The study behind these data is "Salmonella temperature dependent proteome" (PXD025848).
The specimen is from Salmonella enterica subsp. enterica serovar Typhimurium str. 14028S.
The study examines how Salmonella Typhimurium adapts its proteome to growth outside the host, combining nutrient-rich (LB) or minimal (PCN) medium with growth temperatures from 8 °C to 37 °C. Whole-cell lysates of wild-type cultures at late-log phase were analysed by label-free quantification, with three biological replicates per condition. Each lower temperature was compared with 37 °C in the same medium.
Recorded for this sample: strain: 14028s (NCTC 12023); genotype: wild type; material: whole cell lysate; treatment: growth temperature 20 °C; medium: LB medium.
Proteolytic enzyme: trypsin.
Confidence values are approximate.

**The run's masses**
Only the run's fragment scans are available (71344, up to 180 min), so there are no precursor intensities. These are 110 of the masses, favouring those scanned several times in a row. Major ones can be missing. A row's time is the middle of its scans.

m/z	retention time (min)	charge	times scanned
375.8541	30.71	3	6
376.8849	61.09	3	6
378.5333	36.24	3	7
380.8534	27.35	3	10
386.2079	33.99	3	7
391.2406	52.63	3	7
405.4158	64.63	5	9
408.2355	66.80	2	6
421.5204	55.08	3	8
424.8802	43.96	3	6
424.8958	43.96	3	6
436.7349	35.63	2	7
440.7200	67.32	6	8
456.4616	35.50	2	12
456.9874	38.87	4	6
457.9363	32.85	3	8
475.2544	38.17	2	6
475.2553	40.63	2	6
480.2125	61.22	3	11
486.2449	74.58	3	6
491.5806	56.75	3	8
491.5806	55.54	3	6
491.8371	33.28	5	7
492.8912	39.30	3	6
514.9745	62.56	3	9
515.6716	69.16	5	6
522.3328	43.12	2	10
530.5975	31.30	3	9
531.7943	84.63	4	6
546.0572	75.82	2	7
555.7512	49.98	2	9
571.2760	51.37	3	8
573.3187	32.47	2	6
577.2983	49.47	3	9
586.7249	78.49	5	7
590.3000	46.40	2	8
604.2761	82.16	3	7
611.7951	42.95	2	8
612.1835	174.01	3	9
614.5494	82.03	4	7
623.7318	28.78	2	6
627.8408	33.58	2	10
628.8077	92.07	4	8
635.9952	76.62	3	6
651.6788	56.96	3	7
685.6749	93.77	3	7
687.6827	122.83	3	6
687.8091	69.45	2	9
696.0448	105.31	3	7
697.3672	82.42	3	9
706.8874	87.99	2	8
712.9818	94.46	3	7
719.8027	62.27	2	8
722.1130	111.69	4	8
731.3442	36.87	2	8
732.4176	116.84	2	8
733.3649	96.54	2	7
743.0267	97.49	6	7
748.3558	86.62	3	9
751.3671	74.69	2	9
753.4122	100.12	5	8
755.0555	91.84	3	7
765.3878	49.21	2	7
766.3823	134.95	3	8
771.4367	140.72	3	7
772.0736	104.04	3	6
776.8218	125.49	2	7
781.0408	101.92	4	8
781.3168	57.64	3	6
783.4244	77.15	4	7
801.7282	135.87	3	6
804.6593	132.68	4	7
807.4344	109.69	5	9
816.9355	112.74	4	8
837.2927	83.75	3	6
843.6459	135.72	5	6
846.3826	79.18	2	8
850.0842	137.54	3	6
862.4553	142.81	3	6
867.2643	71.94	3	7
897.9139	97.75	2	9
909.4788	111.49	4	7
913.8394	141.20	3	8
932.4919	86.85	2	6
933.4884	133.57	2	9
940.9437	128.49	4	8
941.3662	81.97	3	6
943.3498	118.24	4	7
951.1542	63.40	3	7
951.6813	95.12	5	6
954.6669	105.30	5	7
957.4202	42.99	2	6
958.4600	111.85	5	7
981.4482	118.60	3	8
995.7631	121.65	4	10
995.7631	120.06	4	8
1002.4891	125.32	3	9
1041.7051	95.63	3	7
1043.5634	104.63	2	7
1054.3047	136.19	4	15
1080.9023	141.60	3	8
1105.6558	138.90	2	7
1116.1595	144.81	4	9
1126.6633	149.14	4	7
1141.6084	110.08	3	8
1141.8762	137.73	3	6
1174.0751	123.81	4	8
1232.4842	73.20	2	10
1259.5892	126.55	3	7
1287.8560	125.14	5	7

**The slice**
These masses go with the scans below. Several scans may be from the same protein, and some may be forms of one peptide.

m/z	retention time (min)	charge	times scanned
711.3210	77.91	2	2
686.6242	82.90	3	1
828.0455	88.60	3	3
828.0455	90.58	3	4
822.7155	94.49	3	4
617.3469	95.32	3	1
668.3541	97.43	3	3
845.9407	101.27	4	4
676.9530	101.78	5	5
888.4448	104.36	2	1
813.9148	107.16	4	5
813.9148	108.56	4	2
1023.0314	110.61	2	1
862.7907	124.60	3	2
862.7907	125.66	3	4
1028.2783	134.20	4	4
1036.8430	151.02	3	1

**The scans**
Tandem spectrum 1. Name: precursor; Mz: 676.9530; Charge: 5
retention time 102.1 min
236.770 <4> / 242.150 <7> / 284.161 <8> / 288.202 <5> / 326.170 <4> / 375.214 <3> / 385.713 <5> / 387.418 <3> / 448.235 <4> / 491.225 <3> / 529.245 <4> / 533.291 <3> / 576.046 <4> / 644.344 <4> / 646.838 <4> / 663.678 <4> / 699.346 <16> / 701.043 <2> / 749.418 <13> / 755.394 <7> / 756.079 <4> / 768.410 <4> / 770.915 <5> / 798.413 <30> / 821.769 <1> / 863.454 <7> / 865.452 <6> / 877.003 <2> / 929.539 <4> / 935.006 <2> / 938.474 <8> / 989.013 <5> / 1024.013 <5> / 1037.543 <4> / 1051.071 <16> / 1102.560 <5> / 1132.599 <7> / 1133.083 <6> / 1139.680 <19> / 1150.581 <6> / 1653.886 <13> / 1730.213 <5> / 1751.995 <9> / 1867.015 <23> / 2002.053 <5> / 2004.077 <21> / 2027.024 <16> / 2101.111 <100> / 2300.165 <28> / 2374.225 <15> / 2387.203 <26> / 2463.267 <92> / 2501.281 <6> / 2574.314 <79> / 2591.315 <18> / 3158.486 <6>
Leading candidate: YLHDLGVPVSPEVVVARGEQEGWNPEFTKK, fairly confident
Source protein: Cytoplasmic protein (STM14_0383, A0A0F6AXD1)
Explained peaks: {"749.418": "y6", "375.214": "y6(2+)", "863.454": "y7", "938.474": "y16(2+)", "1037.543": "y18(2+)", "2300.165": "y20", "1150.581": "y20(2+)", "2387.203": "y21", "529.245": "b4", "699.346": "b6", "798.413": "b7", "448.235": "b8(2+)", "2501.281": "b23-NH3", "284.161": "int PVS", "326.170": "int PEV"}

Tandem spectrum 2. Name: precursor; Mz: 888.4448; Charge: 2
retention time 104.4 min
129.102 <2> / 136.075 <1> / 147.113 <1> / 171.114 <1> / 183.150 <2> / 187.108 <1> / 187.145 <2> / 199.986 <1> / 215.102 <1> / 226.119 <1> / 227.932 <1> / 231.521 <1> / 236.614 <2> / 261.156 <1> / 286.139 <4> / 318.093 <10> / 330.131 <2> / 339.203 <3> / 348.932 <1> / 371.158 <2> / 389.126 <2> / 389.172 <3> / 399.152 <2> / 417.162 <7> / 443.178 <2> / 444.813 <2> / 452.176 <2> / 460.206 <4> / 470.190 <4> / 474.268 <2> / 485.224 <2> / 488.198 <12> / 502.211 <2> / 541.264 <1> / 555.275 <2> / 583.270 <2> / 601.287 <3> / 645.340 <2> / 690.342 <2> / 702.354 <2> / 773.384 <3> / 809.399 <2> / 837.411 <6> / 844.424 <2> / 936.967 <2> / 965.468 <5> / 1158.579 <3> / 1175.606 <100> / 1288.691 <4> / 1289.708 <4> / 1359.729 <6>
Leading candidate: SDDVALPLQFTDAAANK, confident
Source protein: Iron-sulfur cluster insertion protein ErpA (erpA, Q7CR66)
Explained peaks: {"147.113": "y1", "261.156": "y2", "474.268": "y5", "690.342": "y7", "837.411": "y8", "965.468": "y9", "1175.606": "y11", "1288.691": "y12", "1359.729": "y13", "318.093": "b3", "417.162": "b4", "488.198": "b5", "601.287": "b6", "129.102": "y1-H2O", "1158.579": "y11-NH3", "399.152": "b4-H2O", "470.190": "b5-H2O", "583.270": "b6-H2O", "460.206": "a5", "171.114": "int VA", "187.108": "int DV-CO", "215.102": "int DV", "286.139": "int DVA", "330.131": "int DDV", "339.203": "int PLQ"}

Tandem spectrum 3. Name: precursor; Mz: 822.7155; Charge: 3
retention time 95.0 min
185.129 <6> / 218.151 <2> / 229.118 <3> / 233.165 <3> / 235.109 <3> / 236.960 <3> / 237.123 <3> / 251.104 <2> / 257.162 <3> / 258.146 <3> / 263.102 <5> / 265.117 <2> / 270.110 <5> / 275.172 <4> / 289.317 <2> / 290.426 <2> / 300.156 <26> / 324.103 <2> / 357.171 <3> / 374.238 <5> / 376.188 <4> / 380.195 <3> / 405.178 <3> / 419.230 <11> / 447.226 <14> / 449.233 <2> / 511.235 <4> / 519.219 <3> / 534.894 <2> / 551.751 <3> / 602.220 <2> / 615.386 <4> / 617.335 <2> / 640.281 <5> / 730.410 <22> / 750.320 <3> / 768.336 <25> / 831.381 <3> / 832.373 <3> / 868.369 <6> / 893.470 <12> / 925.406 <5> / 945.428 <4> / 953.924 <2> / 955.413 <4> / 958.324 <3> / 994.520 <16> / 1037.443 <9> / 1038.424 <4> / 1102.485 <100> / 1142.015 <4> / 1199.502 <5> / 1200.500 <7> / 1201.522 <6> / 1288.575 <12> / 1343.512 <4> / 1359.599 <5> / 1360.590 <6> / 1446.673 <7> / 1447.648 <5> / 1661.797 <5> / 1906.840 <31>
Leading candidate: ALDFIGGMNTSASVPHSMDESTAK, confident
Source protein: Cytoplasmic protein (STM14_0383, A0A0F6AXD1)
Explained peaks: {"218.151": "y2", "868.369": "y8", "1102.485": "y10", "551.751": "y10(2+)", "1288.575": "y12", "1359.599": "y13", "1446.673": "y14", "831.381": "y16(2+)", "925.406": "y18(2+)", "1906.840": "y19", "953.924": "y19(2+)", "185.129": "b2", "300.156": "b3", "447.226": "b4", "617.335": "b6", "419.230": "a4", "229.118": "int LD", "235.109": "int DF-CO", "258.146": "int ASV", "263.102": "int DF", "376.188": "int LDF"}

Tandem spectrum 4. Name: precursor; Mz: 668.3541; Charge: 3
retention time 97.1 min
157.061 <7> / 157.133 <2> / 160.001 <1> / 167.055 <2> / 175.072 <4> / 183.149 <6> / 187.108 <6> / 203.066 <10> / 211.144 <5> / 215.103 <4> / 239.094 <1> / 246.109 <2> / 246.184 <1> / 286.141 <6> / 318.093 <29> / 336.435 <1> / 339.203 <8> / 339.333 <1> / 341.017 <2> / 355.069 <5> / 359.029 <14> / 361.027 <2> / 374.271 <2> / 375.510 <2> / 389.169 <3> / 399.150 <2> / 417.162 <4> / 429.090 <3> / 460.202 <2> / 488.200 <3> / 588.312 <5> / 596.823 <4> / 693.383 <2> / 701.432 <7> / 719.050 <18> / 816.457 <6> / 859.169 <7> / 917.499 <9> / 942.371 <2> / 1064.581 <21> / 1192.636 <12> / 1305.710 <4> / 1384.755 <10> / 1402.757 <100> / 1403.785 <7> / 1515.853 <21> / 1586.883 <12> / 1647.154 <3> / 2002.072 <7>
Against scan 2, this peptide measures about 227.17 Da heavier. Recurring here: that scan's b3, b4 and b5. Shifted by that mass: scan 2's y1 to 374.271 (y3 here), y5 to 701.432 (y7 here), y7 to 917.499 (y9 here), y8 to 1064.581 (y10 here), y9 to 1192.636 (y11 here).
Leading candidate: SDDVALPLQFTDAAANKVK, confident
Source protein: Iron-sulfur cluster insertion protein ErpA (erpA, Q7CR66)
Explained peaks: {"246.184": "y2", "374.271": "y3", "701.432": "y7", "816.457": "y8", "917.499": "y9", "1064.581": "y10", "1192.636": "y11", "596.823": "y11(2+)", "1305.710": "y12", "1402.757": "y13", "1515.853": "y14", "1586.883": "y15", "203.066": "b2", "318.093": "b3", "417.162": "b4", "488.200": "b5", "588.312": "y11-NH3(2+)", "1384.755": "y13-H2O", "693.383": "y13-NH3(2+)", "399.150": "b4-H2O", "175.072": "a2", "389.169": "a4", "460.202": "a5", "183.149": "int LP-CO", "187.108": "int DV-CO", "211.144": "int LP", "215.103": "int DV", "286.141": "int DVA", "339.203": "int PLQ"}

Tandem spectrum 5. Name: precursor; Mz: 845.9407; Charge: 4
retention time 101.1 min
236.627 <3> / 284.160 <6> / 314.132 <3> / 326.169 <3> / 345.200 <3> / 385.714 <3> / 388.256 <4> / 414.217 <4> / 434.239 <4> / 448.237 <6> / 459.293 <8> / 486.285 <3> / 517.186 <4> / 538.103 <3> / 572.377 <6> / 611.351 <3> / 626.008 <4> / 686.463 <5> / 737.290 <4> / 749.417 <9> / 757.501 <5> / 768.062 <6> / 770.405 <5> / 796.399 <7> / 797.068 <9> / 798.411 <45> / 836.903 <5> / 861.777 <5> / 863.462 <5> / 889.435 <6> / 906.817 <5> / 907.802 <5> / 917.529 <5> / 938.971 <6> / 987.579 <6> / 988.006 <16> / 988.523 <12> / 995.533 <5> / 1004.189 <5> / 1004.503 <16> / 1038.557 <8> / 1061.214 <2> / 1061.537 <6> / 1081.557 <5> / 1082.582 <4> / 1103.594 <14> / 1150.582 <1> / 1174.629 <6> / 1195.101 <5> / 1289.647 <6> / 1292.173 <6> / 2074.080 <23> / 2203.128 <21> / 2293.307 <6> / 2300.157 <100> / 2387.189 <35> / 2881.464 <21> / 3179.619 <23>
Same neutral mass as scan 1, in a different charge state. The peaks in common include scan 1's b7, b8(2+), y6, y7, y20, y20(2+) and y21.
Leading candidate: YLHDLGVPVSPEVVVARGEQEGWNPEFTKK, fairly confident
Source protein: Cytoplasmic protein (STM14_0383, A0A0F6AXD1)
Explained peaks: {"749.417": "y6", "863.462": "y7", "988.006": "y17(2+)", "2074.080": "y18", "2203.128": "y19", "2300.157": "y20", "1150.582": "y20(2+)", "2387.189": "y21", "796.399": "y21(3+)", "1292.173": "y23(2+)", "861.777": "y23(3+)", "414.217": "b3", "798.411": "b7", "448.237": "b8(2+)", "1081.557": "b10", "611.351": "b17(3+)", "1289.647": "b12-H2O", "284.160": "int PVS", "326.169": "int PEV"}

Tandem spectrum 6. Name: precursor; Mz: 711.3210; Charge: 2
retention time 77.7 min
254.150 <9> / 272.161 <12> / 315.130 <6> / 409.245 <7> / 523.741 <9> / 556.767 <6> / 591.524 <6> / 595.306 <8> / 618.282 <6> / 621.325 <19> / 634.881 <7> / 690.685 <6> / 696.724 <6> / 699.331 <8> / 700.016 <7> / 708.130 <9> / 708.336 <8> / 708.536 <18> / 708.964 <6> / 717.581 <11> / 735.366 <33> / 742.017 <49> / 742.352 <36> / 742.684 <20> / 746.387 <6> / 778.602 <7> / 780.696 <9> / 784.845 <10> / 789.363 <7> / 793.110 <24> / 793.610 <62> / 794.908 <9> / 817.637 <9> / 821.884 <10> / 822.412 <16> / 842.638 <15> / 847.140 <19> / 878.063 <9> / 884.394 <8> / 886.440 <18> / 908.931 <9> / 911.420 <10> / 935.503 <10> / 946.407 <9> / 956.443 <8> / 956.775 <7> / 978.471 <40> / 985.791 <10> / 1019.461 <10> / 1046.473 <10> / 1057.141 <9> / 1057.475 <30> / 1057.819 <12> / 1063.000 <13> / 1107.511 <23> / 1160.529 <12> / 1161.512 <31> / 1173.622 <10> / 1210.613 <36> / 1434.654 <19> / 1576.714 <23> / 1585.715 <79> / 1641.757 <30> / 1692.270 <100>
Leading candidate: GEQEGWNPEFTK, fairly confident
Source protein: Cytoplasmic protein (STM14_0383, A0A0F6AXD1)
Explained peaks: {"621.325": "y5", "735.366": "y6", "978.471": "y8", "1107.511": "y9", "315.130": "b3"}

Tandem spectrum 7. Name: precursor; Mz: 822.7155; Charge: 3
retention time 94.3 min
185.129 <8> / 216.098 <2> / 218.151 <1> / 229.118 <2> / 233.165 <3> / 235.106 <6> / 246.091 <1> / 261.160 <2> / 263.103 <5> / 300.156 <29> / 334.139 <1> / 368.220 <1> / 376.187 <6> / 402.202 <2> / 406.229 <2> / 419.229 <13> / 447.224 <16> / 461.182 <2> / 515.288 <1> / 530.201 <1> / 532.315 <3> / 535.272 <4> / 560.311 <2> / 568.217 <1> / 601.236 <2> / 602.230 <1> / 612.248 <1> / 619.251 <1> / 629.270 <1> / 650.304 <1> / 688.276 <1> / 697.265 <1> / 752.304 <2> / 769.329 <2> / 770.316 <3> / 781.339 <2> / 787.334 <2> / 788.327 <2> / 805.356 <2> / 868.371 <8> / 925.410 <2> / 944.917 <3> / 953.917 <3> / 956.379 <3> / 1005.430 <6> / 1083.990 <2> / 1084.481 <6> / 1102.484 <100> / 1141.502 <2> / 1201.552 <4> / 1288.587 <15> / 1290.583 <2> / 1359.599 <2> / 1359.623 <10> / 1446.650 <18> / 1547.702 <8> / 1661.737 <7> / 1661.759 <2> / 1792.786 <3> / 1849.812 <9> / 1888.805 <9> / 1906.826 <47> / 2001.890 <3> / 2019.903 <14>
Same precursor as scan 3. Shared peaks include scan 3's y8, y10, y12, y13, y14, y18(2+), y19 and y19(2+).
Leading candidate: ALDFIGGMNTSASVPHSMDESTAK, confident
Source protein: Cytoplasmic protein (STM14_0383, A0A0F6AXD1)
Explained peaks: {"218.151": "y2", "406.229": "y4", "535.272": "y5", "650.304": "y6", "781.339": "y7", "868.371": "y8", "1005.430": "y9", "1102.484": "y10", "1201.552": "y11", "1288.587": "y12", "1359.623": "y13", "1446.650": "y14", "1547.702": "y15", "1661.737": "y16", "1792.786": "y17", "1849.812": "y18", "925.410": "y18(2+)", "1906.826": "y19", "953.917": "y19(2+)", "2019.903": "y20", "1083.990": "y21(2+)", "1141.502": "y22(2+)", "185.129": "b2", "300.156": "b3", "447.224": "b4", "560.311": "b5", "1084.481": "y10-H2O", "1888.805": "y19-H2O", "944.917": "y19-H2O(2+)", "2001.890": "y20-H2O", "419.229": "a4", "532.315": "a5", "216.098": "int NT", "229.118": "int LD", "233.165": "int FI-CO", "235.106": "int DF-CO", "246.091": "int MN", "261.160": "int FI", "263.103": "int DF", "376.187": "int LDF", "568.217": "int PHSMD", "697.265": "int PHSMDE"}

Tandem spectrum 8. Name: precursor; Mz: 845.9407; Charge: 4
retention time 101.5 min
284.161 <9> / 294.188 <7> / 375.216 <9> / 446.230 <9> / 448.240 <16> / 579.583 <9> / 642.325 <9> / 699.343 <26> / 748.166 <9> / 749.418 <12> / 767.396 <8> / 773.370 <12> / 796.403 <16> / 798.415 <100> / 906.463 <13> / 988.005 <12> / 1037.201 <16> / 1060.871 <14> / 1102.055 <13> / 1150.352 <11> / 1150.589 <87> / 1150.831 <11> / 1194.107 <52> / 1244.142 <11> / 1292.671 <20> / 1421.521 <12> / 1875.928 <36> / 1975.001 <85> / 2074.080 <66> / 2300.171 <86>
Same precursor as scan 5 and at about the same time. Shared peaks include scan 5's b7, b8(2+), y6, y17(2+), y18, y20, y20(2+) and y21(3+).
Leading candidate: YLHDLGVPVSPEVVVARGEQEGWNPEFTKK, fairly confident
Source protein: Cytoplasmic protein (STM14_0383, A0A0F6AXD1)
Explained peaks: {"749.418": "y6", "375.216": "y6(2+)", "1875.928": "y16", "1975.001": "y17", "988.005": "y17(2+)", "2074.080": "y18", "1102.055": "y19(2+)", "2300.171": "y20", "1150.589": "y20(2+)", "767.396": "y20(3+)", "1194.107": "y21(2+)", "796.403": "y21(3+)", "642.325": "b5", "699.343": "b6", "798.415": "b7", "448.240": "b8(2+)", "284.161": "int PVS"}

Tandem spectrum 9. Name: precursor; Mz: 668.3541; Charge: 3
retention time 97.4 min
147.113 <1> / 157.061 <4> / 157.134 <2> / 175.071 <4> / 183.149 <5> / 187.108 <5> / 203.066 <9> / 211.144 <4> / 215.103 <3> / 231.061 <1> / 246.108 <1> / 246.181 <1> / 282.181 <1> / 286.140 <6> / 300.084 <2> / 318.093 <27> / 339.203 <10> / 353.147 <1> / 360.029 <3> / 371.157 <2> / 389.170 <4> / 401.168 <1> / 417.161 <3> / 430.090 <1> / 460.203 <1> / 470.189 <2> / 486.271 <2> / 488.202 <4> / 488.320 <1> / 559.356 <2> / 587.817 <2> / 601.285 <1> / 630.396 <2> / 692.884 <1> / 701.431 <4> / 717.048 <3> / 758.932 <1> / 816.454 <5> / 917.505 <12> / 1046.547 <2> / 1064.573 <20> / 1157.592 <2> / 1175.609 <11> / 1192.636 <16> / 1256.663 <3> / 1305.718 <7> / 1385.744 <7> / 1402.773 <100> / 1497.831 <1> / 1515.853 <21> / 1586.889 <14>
Same precursor as scan 4 and at about the same time. Recurring here: scan 4's y8, y9, y10, y11, y12, y13, y14 and y15.
Leading candidate: SDDVALPLQFTDAAANKVK, confident
Source protein: Iron-sulfur cluster insertion protein ErpA (erpA, Q7CR66)
Explained peaks: {"147.113": "y1", "246.181": "y2", "488.320": "y4", "559.356": "y5", "630.396": "y6", "701.431": "y7", "816.454": "y8", "917.505": "y9", "1064.573": "y10", "1192.636": "y11", "1305.718": "y12", "1402.773": "y13", "1515.853": "y14", "1586.889": "y15", "203.066": "b2", "318.093": "b3", "417.161": "b4", "488.202": "b5", "601.285": "b6", "1175.609": "y11-NH3", "587.817": "y11-H2O(2+)", "1385.744": "y13-NH3", "692.884": "y13-H2O(2+)", "1497.831": "y14-H2O", "300.084": "b3-H2O", "470.189": "b5-H2O", "175.071": "a2", "460.203": "a5", "183.149": "int LP-CO", "187.108": "int DV-CO", "211.144": "int LP", "215.103": "int DV", "231.061": "int DD", "282.181": "int ALP", "286.140": "int DVA", "339.203": "int PLQ", "401.168": "int DDVA", "486.271": "int PLQF"}

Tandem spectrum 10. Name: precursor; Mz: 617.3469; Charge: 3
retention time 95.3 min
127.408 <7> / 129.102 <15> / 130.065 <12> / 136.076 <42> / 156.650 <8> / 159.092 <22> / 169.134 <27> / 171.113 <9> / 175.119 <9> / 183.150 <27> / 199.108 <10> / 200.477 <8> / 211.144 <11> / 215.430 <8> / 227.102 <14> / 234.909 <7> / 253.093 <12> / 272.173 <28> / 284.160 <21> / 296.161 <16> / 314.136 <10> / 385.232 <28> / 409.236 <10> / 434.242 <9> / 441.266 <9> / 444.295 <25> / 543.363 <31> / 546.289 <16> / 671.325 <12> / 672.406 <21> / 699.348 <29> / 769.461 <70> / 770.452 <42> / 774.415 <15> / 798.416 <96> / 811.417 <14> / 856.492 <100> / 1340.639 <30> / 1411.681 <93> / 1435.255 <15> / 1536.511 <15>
Compared with scan 1, the neutral mass is about 1530.71 Da lighter. Recurring here: that scan's b6 and b7. Moved by the same mass, divided by the ion's charge: that scan's y20 to 769.461 (y7 here), y20(2+) to 385.232 (y7(2+) here), y21 to 856.492 (y8 here).
Leading candidate: YLHDLGVPVSPEVVVAR, confident
Source protein: Cytoplasmic protein (STM14_0383, A0A0F6AXD1)
Explained peaks: {"175.119": "y1", "444.295": "y4", "543.363": "y5", "672.406": "y6", "769.461": "y7", "385.232": "y7(2+)", "856.492": "y8", "699.348": "b6", "798.416": "b7", "171.113": "int LG", "199.108": "int PE-CO", "227.102": "int PE", "253.093": "int HD", "284.160": "int PVS", "314.136": "int SPE", "136.076": "immonium Y"}

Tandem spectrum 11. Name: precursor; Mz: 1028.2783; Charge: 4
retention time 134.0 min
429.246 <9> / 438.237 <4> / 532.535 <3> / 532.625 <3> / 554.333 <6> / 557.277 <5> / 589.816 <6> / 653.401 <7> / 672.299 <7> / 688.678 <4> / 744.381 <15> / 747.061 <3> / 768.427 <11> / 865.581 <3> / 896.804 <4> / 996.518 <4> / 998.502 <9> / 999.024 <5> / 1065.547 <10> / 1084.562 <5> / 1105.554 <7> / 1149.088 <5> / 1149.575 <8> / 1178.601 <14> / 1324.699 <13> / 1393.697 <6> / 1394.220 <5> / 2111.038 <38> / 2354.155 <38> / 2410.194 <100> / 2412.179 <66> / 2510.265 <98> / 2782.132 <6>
Leading candidate: QGVGLVVDPMSLQYLVGGSVDYTEGLEGSRFIVTNPNAK, fairly confident
Source protein: Iron-sulfur cluster insertion protein ErpA (erpA, Q7CR66)
Explained peaks: {"429.246": "y4", "998.502": "y18(2+)", "2111.038": "y19", "1105.554": "y20(2+)", "1149.088": "y21(2+)", "2354.155": "y22", "2510.265": "y24", "1393.697": "y26(2+)", "554.333": "b6", "653.401": "b7", "768.427": "b8", "996.518": "b10", "1324.699": "b13", "438.237": "b5-NH3", "1065.547": "b11-H2O", "1178.601": "b12-H2O", "557.277": "int PMSLQ"}

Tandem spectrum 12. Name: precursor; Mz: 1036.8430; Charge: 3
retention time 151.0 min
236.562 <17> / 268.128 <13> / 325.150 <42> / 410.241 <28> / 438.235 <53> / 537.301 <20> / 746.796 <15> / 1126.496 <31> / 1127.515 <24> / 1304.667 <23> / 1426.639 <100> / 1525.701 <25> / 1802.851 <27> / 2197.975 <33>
Leading candidate: [Gln->pyro-Glu]-QGVGLVVDPMSLQYLVGGSVDYTEGLEGSR, tentative
Source protein: Iron-sulfur cluster insertion protein ErpA (erpA, Q7CR66), if the peptide is right
Explained peaks: {"1126.496": "y10", "1426.639": "y14", "1525.701": "y15", "268.128": "b3", "325.150": "b4", "438.235": "b5", "537.301": "b6", "410.241": "a5"}

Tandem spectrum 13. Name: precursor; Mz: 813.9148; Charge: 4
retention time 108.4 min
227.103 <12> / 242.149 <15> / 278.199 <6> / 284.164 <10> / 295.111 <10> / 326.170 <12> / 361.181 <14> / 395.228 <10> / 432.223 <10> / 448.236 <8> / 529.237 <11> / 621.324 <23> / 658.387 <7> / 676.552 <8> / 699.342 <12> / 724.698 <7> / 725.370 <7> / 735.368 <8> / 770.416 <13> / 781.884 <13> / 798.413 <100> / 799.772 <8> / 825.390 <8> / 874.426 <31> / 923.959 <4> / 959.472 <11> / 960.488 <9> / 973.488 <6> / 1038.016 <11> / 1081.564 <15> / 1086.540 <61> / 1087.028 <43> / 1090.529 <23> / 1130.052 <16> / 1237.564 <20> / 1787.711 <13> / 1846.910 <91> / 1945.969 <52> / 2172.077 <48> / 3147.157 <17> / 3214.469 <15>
Against scan 1, this peptide measures about 128.10 Da lighter. Shared peaks include scan 1's b4, b6, b7 and b8(2+). Shifted by that mass, divided by the ion's charge: that scan's y6 to 621.324 (y5 here), y7 to 735.368 (y6 here), y16(2+) to 874.426 (y15(2+) here), y18(2+) to 973.488 (y17(2+) here), y20 to 2172.077 (y19 here).
Leading candidate: YLHDLGVPVSPEVVVARGEQEGWNPEFTK, fairly confident
Source protein: Cytoplasmic protein (STM14_0383, A0A0F6AXD1)
Explained peaks: {"395.228": "y3", "621.324": "y5", "735.368": "y6", "874.426": "y15(2+)", "1846.910": "y16", "923.959": "y16(2+)", "1945.969": "y17", "973.488": "y17(2+)", "1038.016": "y18(2+)", "2172.077": "y19", "1086.540": "y19(2+)", "724.698": "y19(3+)", "1130.052": "y20(2+)", "529.237": "b4", "699.342": "b6", "798.413": "b7", "448.236": "b8(2+)", "1081.564": "b10", "770.416": "a7", "227.103": "int PE", "326.170": "int PEV"}
Further peaks fit a co-eluting peptide: AVAFM[Oxidation]MDDALLAGER, 2+, precursor 813.39. Ions: b3 242.149, y3 361.181, y4 432.223, y6 658.387, y9 959.472

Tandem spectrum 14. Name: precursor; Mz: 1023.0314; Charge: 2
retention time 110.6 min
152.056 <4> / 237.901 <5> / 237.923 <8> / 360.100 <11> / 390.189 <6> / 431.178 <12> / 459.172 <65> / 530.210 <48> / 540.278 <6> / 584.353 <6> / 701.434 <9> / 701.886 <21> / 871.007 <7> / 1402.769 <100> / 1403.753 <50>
Against scan 4, this peptide measures about 42.01 Da heavier. The peaks in common include scan 4's y7 and y13. Shifted by that mass: that scan's b3 to 360.100, b4 to 459.172, b5 to 530.210.
Leading candidate: [Acetyl]-SDDVALPLQFTDAAANKVK, fairly confident
Source protein: Iron-sulfur cluster insertion protein ErpA (erpA, Q7CR66)
Explained peaks: {"701.434": "y7", "1402.769": "y13", "701.886": "y13(2+)", "360.100": "b3", "459.172": "b4", "530.210": "b5", "431.178": "a4"}

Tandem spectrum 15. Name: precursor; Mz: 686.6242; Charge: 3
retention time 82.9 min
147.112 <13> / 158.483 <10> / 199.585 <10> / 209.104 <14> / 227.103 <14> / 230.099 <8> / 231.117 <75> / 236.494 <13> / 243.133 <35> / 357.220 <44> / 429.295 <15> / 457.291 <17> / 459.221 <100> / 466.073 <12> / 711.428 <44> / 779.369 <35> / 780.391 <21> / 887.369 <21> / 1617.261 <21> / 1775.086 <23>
Leading candidate: MQFHIDDMTC[Carbamidomethyl]GGC[Carbamidomethyl]ASTVK, tentative
Source protein: Copper chaperone (STM14_0414, A0A0F6AXG2), if the peptide is right
Explained peaks: {"147.112": "y1", "779.369": "y8", "887.369": "b7"}

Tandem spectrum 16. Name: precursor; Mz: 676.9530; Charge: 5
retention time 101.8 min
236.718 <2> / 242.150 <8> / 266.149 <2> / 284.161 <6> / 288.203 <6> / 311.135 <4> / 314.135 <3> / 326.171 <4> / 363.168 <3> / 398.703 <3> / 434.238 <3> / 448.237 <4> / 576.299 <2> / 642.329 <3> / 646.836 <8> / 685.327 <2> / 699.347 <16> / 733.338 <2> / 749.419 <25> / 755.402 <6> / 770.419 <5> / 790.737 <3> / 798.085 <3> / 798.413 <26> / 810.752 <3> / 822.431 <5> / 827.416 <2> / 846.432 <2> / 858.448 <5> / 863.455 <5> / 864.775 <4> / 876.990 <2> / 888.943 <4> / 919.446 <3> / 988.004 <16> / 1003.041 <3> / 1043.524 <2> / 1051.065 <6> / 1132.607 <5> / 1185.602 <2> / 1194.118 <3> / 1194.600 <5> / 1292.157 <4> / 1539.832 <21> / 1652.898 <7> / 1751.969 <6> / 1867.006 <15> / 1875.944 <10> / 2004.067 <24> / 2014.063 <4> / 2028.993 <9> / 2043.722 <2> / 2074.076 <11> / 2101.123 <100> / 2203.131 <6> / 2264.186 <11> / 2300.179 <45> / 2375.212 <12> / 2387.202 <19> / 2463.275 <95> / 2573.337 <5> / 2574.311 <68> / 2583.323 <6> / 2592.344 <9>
Same precursor as scan 1 and at about the same time. Shared peaks include that scan's b6, b7, b8(2+), y6, y7, y20 and y21.
Leading candidate: YLHDLGVPVSPEVVVARGEQEGWNPEFTKK, fairly confident
Source protein: Cytoplasmic protein (STM14_0383, A0A0F6AXD1)
Explained peaks: {"749.419": "y6", "863.455": "y7", "888.943": "y15(2+)", "1875.944": "y16", "988.004": "y17(2+)", "2074.076": "y18", "2203.131": "y19", "2300.179": "y20", "2387.202": "y21", "1194.118": "y21(2+)", "2583.323": "y23", "1292.157": "y23(2+)", "642.329": "b5", "699.347": "b6", "798.413": "b7", "448.237": "b8(2+)", "846.432": "y7-NH3", "1185.602": "y21-NH3(2+)", "770.419": "a7", "266.149": "int PVS-H2O", "284.161": "int PVS", "314.135": "int SPE", "326.171": "int PEV"}

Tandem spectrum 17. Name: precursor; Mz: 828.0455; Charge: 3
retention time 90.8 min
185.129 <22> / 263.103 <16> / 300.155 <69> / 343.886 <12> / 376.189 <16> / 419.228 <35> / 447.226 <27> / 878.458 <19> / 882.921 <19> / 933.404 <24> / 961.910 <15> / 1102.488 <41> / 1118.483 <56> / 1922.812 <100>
Leading candidate: ALDFIGGMNTSASVPHSM[Oxidation]DESTAK, tentative; or ALDFIGGM[Oxidation]NTSASVPHSMDESTAK, tentative
Source protein: Cytoplasmic protein (STM14_0383, A0A0F6AXD1)
Explained peaks for the leading candidate: {"1118.483": "y10", "933.404": "y18(2+)", "1922.812": "y19", "961.910": "y19(2+)", "185.129": "b2", "300.155": "b3", "447.226": "b4", "419.228": "a4", "263.103": "int DF", "376.189": "int LDF"}

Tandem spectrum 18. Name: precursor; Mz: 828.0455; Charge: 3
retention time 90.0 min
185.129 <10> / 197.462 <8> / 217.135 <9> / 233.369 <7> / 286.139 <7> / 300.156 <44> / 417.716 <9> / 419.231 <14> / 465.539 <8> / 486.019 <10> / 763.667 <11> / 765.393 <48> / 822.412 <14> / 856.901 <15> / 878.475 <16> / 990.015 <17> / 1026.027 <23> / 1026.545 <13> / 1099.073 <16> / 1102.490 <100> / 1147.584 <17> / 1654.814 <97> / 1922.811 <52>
Relative to scan 3, the neutral mass is about 15.99 Da heavier. The peaks in common include that scan's b2, b3 and y10. Shifted by that mass: scan 3's y19 to 1922.811.
Leading candidate: ALDFIGGM[Oxidation]NTSASVPHSMDESTAK, tentative
Source protein: Cytoplasmic protein (STM14_0383, A0A0F6AXD1), if the peptide is right
Explained peaks: {"1102.490": "y10", "1922.811": "y19", "185.129": "b2", "300.156": "b3"}

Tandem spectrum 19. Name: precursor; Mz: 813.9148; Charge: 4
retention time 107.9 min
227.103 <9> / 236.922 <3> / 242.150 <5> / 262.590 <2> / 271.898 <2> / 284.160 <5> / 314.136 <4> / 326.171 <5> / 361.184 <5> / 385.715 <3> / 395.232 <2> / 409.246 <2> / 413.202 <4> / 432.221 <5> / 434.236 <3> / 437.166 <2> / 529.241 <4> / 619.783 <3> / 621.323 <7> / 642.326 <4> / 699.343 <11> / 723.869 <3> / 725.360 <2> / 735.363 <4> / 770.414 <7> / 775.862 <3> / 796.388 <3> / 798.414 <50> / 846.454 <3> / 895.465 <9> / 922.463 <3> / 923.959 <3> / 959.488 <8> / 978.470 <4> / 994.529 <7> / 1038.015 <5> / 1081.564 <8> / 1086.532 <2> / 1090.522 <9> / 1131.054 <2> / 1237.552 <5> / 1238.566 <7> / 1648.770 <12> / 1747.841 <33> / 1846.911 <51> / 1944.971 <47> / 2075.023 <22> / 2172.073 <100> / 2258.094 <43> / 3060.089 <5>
Same precursor as scan 13. The peaks in common include scan 13's y3, y5, y6, y16, y16(2+), y18(2+), y19 and y19(2+).
Leading candidate: YLHDLGVPVSPEVVVARGEQEGWNPEFTK, confident
Source protein: Cytoplasmic protein (STM14_0383, A0A0F6AXD1)
Explained peaks: {"395.232": "y3", "621.323": "y5", "735.363": "y6", "978.470": "y8", "1648.770": "y14", "1747.841": "y15", "1846.911": "y16", "923.959": "y16(2+)", "2075.023": "y18", "1038.015": "y18(2+)", "2172.073": "y19", "1086.532": "y19(2+)", "529.241": "b4", "642.326": "b5", "699.343": "b6", "798.414": "b7", "895.465": "b8", "994.529": "b9", "1081.564": "b10", "770.414": "a7", "227.103": "int PE", "284.160": "int PVS", "314.136": "int SPE", "326.171": "int PEV", "413.202": "int VSPE"}
Further peaks fit a co-eluting peptide: AVAFM[Oxidation]MDDALLAGER, 2+, precursor 813.39. Ions: b3 242.150, y3 361.184, y4 432.221, y10 1090.522, y11 1237.552

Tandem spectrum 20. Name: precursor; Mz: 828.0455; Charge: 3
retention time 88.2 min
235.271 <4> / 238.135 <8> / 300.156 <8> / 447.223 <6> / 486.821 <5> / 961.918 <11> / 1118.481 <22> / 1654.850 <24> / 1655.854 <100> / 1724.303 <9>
Compared with scan 3, this peptide measures about 15.99 Da heavier. The peaks in common include that scan's b3 and b4. Shifted by that mass, divided by the ion's charge: that scan's y10 to 1118.481, y19(2+) to 961.918.
Leading candidate: ALDFIGGMNTSASVPHSM[Oxidation]DESTAK, tentative
Source protein: Cytoplasmic protein (STM14_0383, A0A0F6AXD1), if the peptide is right
Explained peaks: {"1118.481": "y10", "961.918": "y19(2+)", "300.156": "b3", "447.223": "b4"}

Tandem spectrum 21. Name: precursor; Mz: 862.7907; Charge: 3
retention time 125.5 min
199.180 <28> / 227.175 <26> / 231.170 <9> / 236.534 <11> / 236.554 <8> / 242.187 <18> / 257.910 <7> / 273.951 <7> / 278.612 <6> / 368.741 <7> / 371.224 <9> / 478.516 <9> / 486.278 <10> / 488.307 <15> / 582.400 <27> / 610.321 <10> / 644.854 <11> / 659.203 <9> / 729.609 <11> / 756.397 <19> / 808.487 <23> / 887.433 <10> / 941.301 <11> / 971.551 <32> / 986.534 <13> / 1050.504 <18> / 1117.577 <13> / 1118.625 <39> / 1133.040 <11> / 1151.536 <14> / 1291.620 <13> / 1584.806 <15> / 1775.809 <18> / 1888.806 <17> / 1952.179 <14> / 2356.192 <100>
Leading candidate: ILIKNPEYFSTYMQEQLKELV, fairly confident
Source protein: Cytoplasmic protein (STM14_0383, A0A0F6AXD1)
Explained peaks: {"231.170": "y2", "488.307": "y4", "986.534": "y8", "1117.577": "y9", "227.175": "b2", "582.400": "b5", "808.487": "b7", "971.551": "b8", "486.278": "b8(2+)", "1118.625": "b9", "2356.192": "b19", "644.854": "b11-H2O(2+)", "199.180": "a2", "242.187": "int IK"}

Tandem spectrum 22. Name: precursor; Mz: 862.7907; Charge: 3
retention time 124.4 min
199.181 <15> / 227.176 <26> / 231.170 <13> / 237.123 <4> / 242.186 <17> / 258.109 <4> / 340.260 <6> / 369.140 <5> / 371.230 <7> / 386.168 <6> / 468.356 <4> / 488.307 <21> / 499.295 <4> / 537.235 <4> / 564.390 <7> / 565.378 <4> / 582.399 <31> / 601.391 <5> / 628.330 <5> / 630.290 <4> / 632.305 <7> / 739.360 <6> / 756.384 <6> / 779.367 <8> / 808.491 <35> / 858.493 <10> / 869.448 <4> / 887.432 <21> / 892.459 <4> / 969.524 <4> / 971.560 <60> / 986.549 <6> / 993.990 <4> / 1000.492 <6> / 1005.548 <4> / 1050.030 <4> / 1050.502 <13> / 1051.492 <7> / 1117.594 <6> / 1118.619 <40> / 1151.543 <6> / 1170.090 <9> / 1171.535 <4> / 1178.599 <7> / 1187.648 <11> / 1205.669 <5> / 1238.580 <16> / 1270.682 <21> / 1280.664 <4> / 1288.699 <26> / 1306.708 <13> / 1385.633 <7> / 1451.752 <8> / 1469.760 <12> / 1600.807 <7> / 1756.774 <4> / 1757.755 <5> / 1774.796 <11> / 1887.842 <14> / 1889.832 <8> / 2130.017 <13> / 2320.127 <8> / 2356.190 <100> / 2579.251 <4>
Same precursor as scan 21. Shared peaks include scan 21's b7, b8, b9, b19, y2, y4, y8 and y9.
Leading candidate: ILIKNPEYFSTYMQEQLKELV, confident
Source protein: Cytoplasmic protein (STM14_0383, A0A0F6AXD1)
Explained peaks: {"231.170": "y2", "488.307": "y4", "601.391": "y5", "858.493": "y7", "986.549": "y8", "1117.594": "y9", "1280.664": "y10", "227.176": "b2", "340.260": "b3", "468.356": "b4", "582.399": "b5", "808.491": "b7", "971.560": "b8", "1118.619": "b9", "1205.669": "b10", "1306.708": "b11", "1469.760": "b12", "1600.807": "b13", "1050.030": "b17(2+)", "2356.190": "b19", "1178.599": "b19(2+)", "969.524": "y8-NH3", "993.990": "y16-H2O(2+)", "1051.492": "y17-NH3(2+)", "564.390": "b5-H2O", "565.378": "b5-NH3", "1187.648": "b10-H2O", "1288.699": "b11-H2O", "1451.752": "b12-H2O", "1170.090": "b19-NH3(2+)", "199.181": "a2", "242.186": "int IK", "258.109": "int QE", "371.230": "int LKE", "386.168": "int QEQ", "537.235": "int PEYF"}

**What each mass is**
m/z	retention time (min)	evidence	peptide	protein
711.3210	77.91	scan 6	GEQEGWNPEFTK	Cytoplasmic protein (A0A0F6AXD1)
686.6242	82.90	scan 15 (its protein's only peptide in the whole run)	MQFHIDDMTC[Carbamidomethyl]GGC[Carbamidomethyl]ASTVK (uncertain)	Copper chaperone (A0A0F6AXG2), if the peptide is right (rests on one peptide)
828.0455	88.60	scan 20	ALDFIGGMNTSASVPHSM[Oxidation]DESTAK (uncertain)	Cytoplasmic protein (A0A0F6AXD1), if the peptide is right
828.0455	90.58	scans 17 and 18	ALDFIGGM[Oxidation]NTSASVPHSMDESTAK (uncertain)	Cytoplasmic protein (A0A0F6AXD1), if the peptide is right
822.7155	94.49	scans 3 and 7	ALDFIGGMNTSASVPHSMDESTAK	Cytoplasmic protein (A0A0F6AXD1)
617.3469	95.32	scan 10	YLHDLGVPVSPEVVVAR	Cytoplasmic protein (A0A0F6AXD1)
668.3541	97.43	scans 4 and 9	SDDVALPLQFTDAAANKVK	erpA
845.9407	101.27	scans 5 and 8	YLHDLGVPVSPEVVVARGEQEGWNPEFTKK	Cytoplasmic protein (A0A0F6AXD1)
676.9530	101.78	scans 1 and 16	YLHDLGVPVSPEVVVARGEQEGWNPEFTKK	Cytoplasmic protein (A0A0F6AXD1)
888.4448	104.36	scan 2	SDDVALPLQFTDAAANK	erpA
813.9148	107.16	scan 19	YLHDLGVPVSPEVVVARGEQEGWNPEFTK	Cytoplasmic protein (A0A0F6AXD1)
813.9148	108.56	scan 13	YLHDLGVPVSPEVVVARGEQEGWNPEFTK	Cytoplasmic protein (A0A0F6AXD1)
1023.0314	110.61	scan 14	[Acetyl]-SDDVALPLQFTDAAANKVK	erpA
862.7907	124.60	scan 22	ILIKNPEYFSTYMQEQLKELV	Cytoplasmic protein (A0A0F6AXD1)
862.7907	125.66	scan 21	ILIKNPEYFSTYMQEQLKELV	Cytoplasmic protein (A0A0F6AXD1)
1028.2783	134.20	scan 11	QGVGLVVDPMSLQYLVGGSVDYTEGLEGSRFIVTNPNAK	erpA
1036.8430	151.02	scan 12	[Gln->pyro-Glu]-QGVGLVVDPMSLQYLVGGSVDYTEGLEGSR (uncertain)	erpA, if the peptide is right

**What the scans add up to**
- Scans 1, 3, 5, 6, 7, 8, 10, 13, 16, 17, 19, 21 and 22: 6 peptides of Cytoplasmic protein (STM14_0383, A0A0F6AXD1). These scans cover residues 16-39, 44-73 and 87-107 of its 107 residues. Scans 18 and 20 may belong here too.
- Scans 2, 4, 9, 11 and 14: 3 peptides of Iron-sulfur cluster insertion protein ErpA (erpA, Q7CR66). These scans cover residues 2-20 and 65-103 of its 114 residues. Scan 12 may belong here too.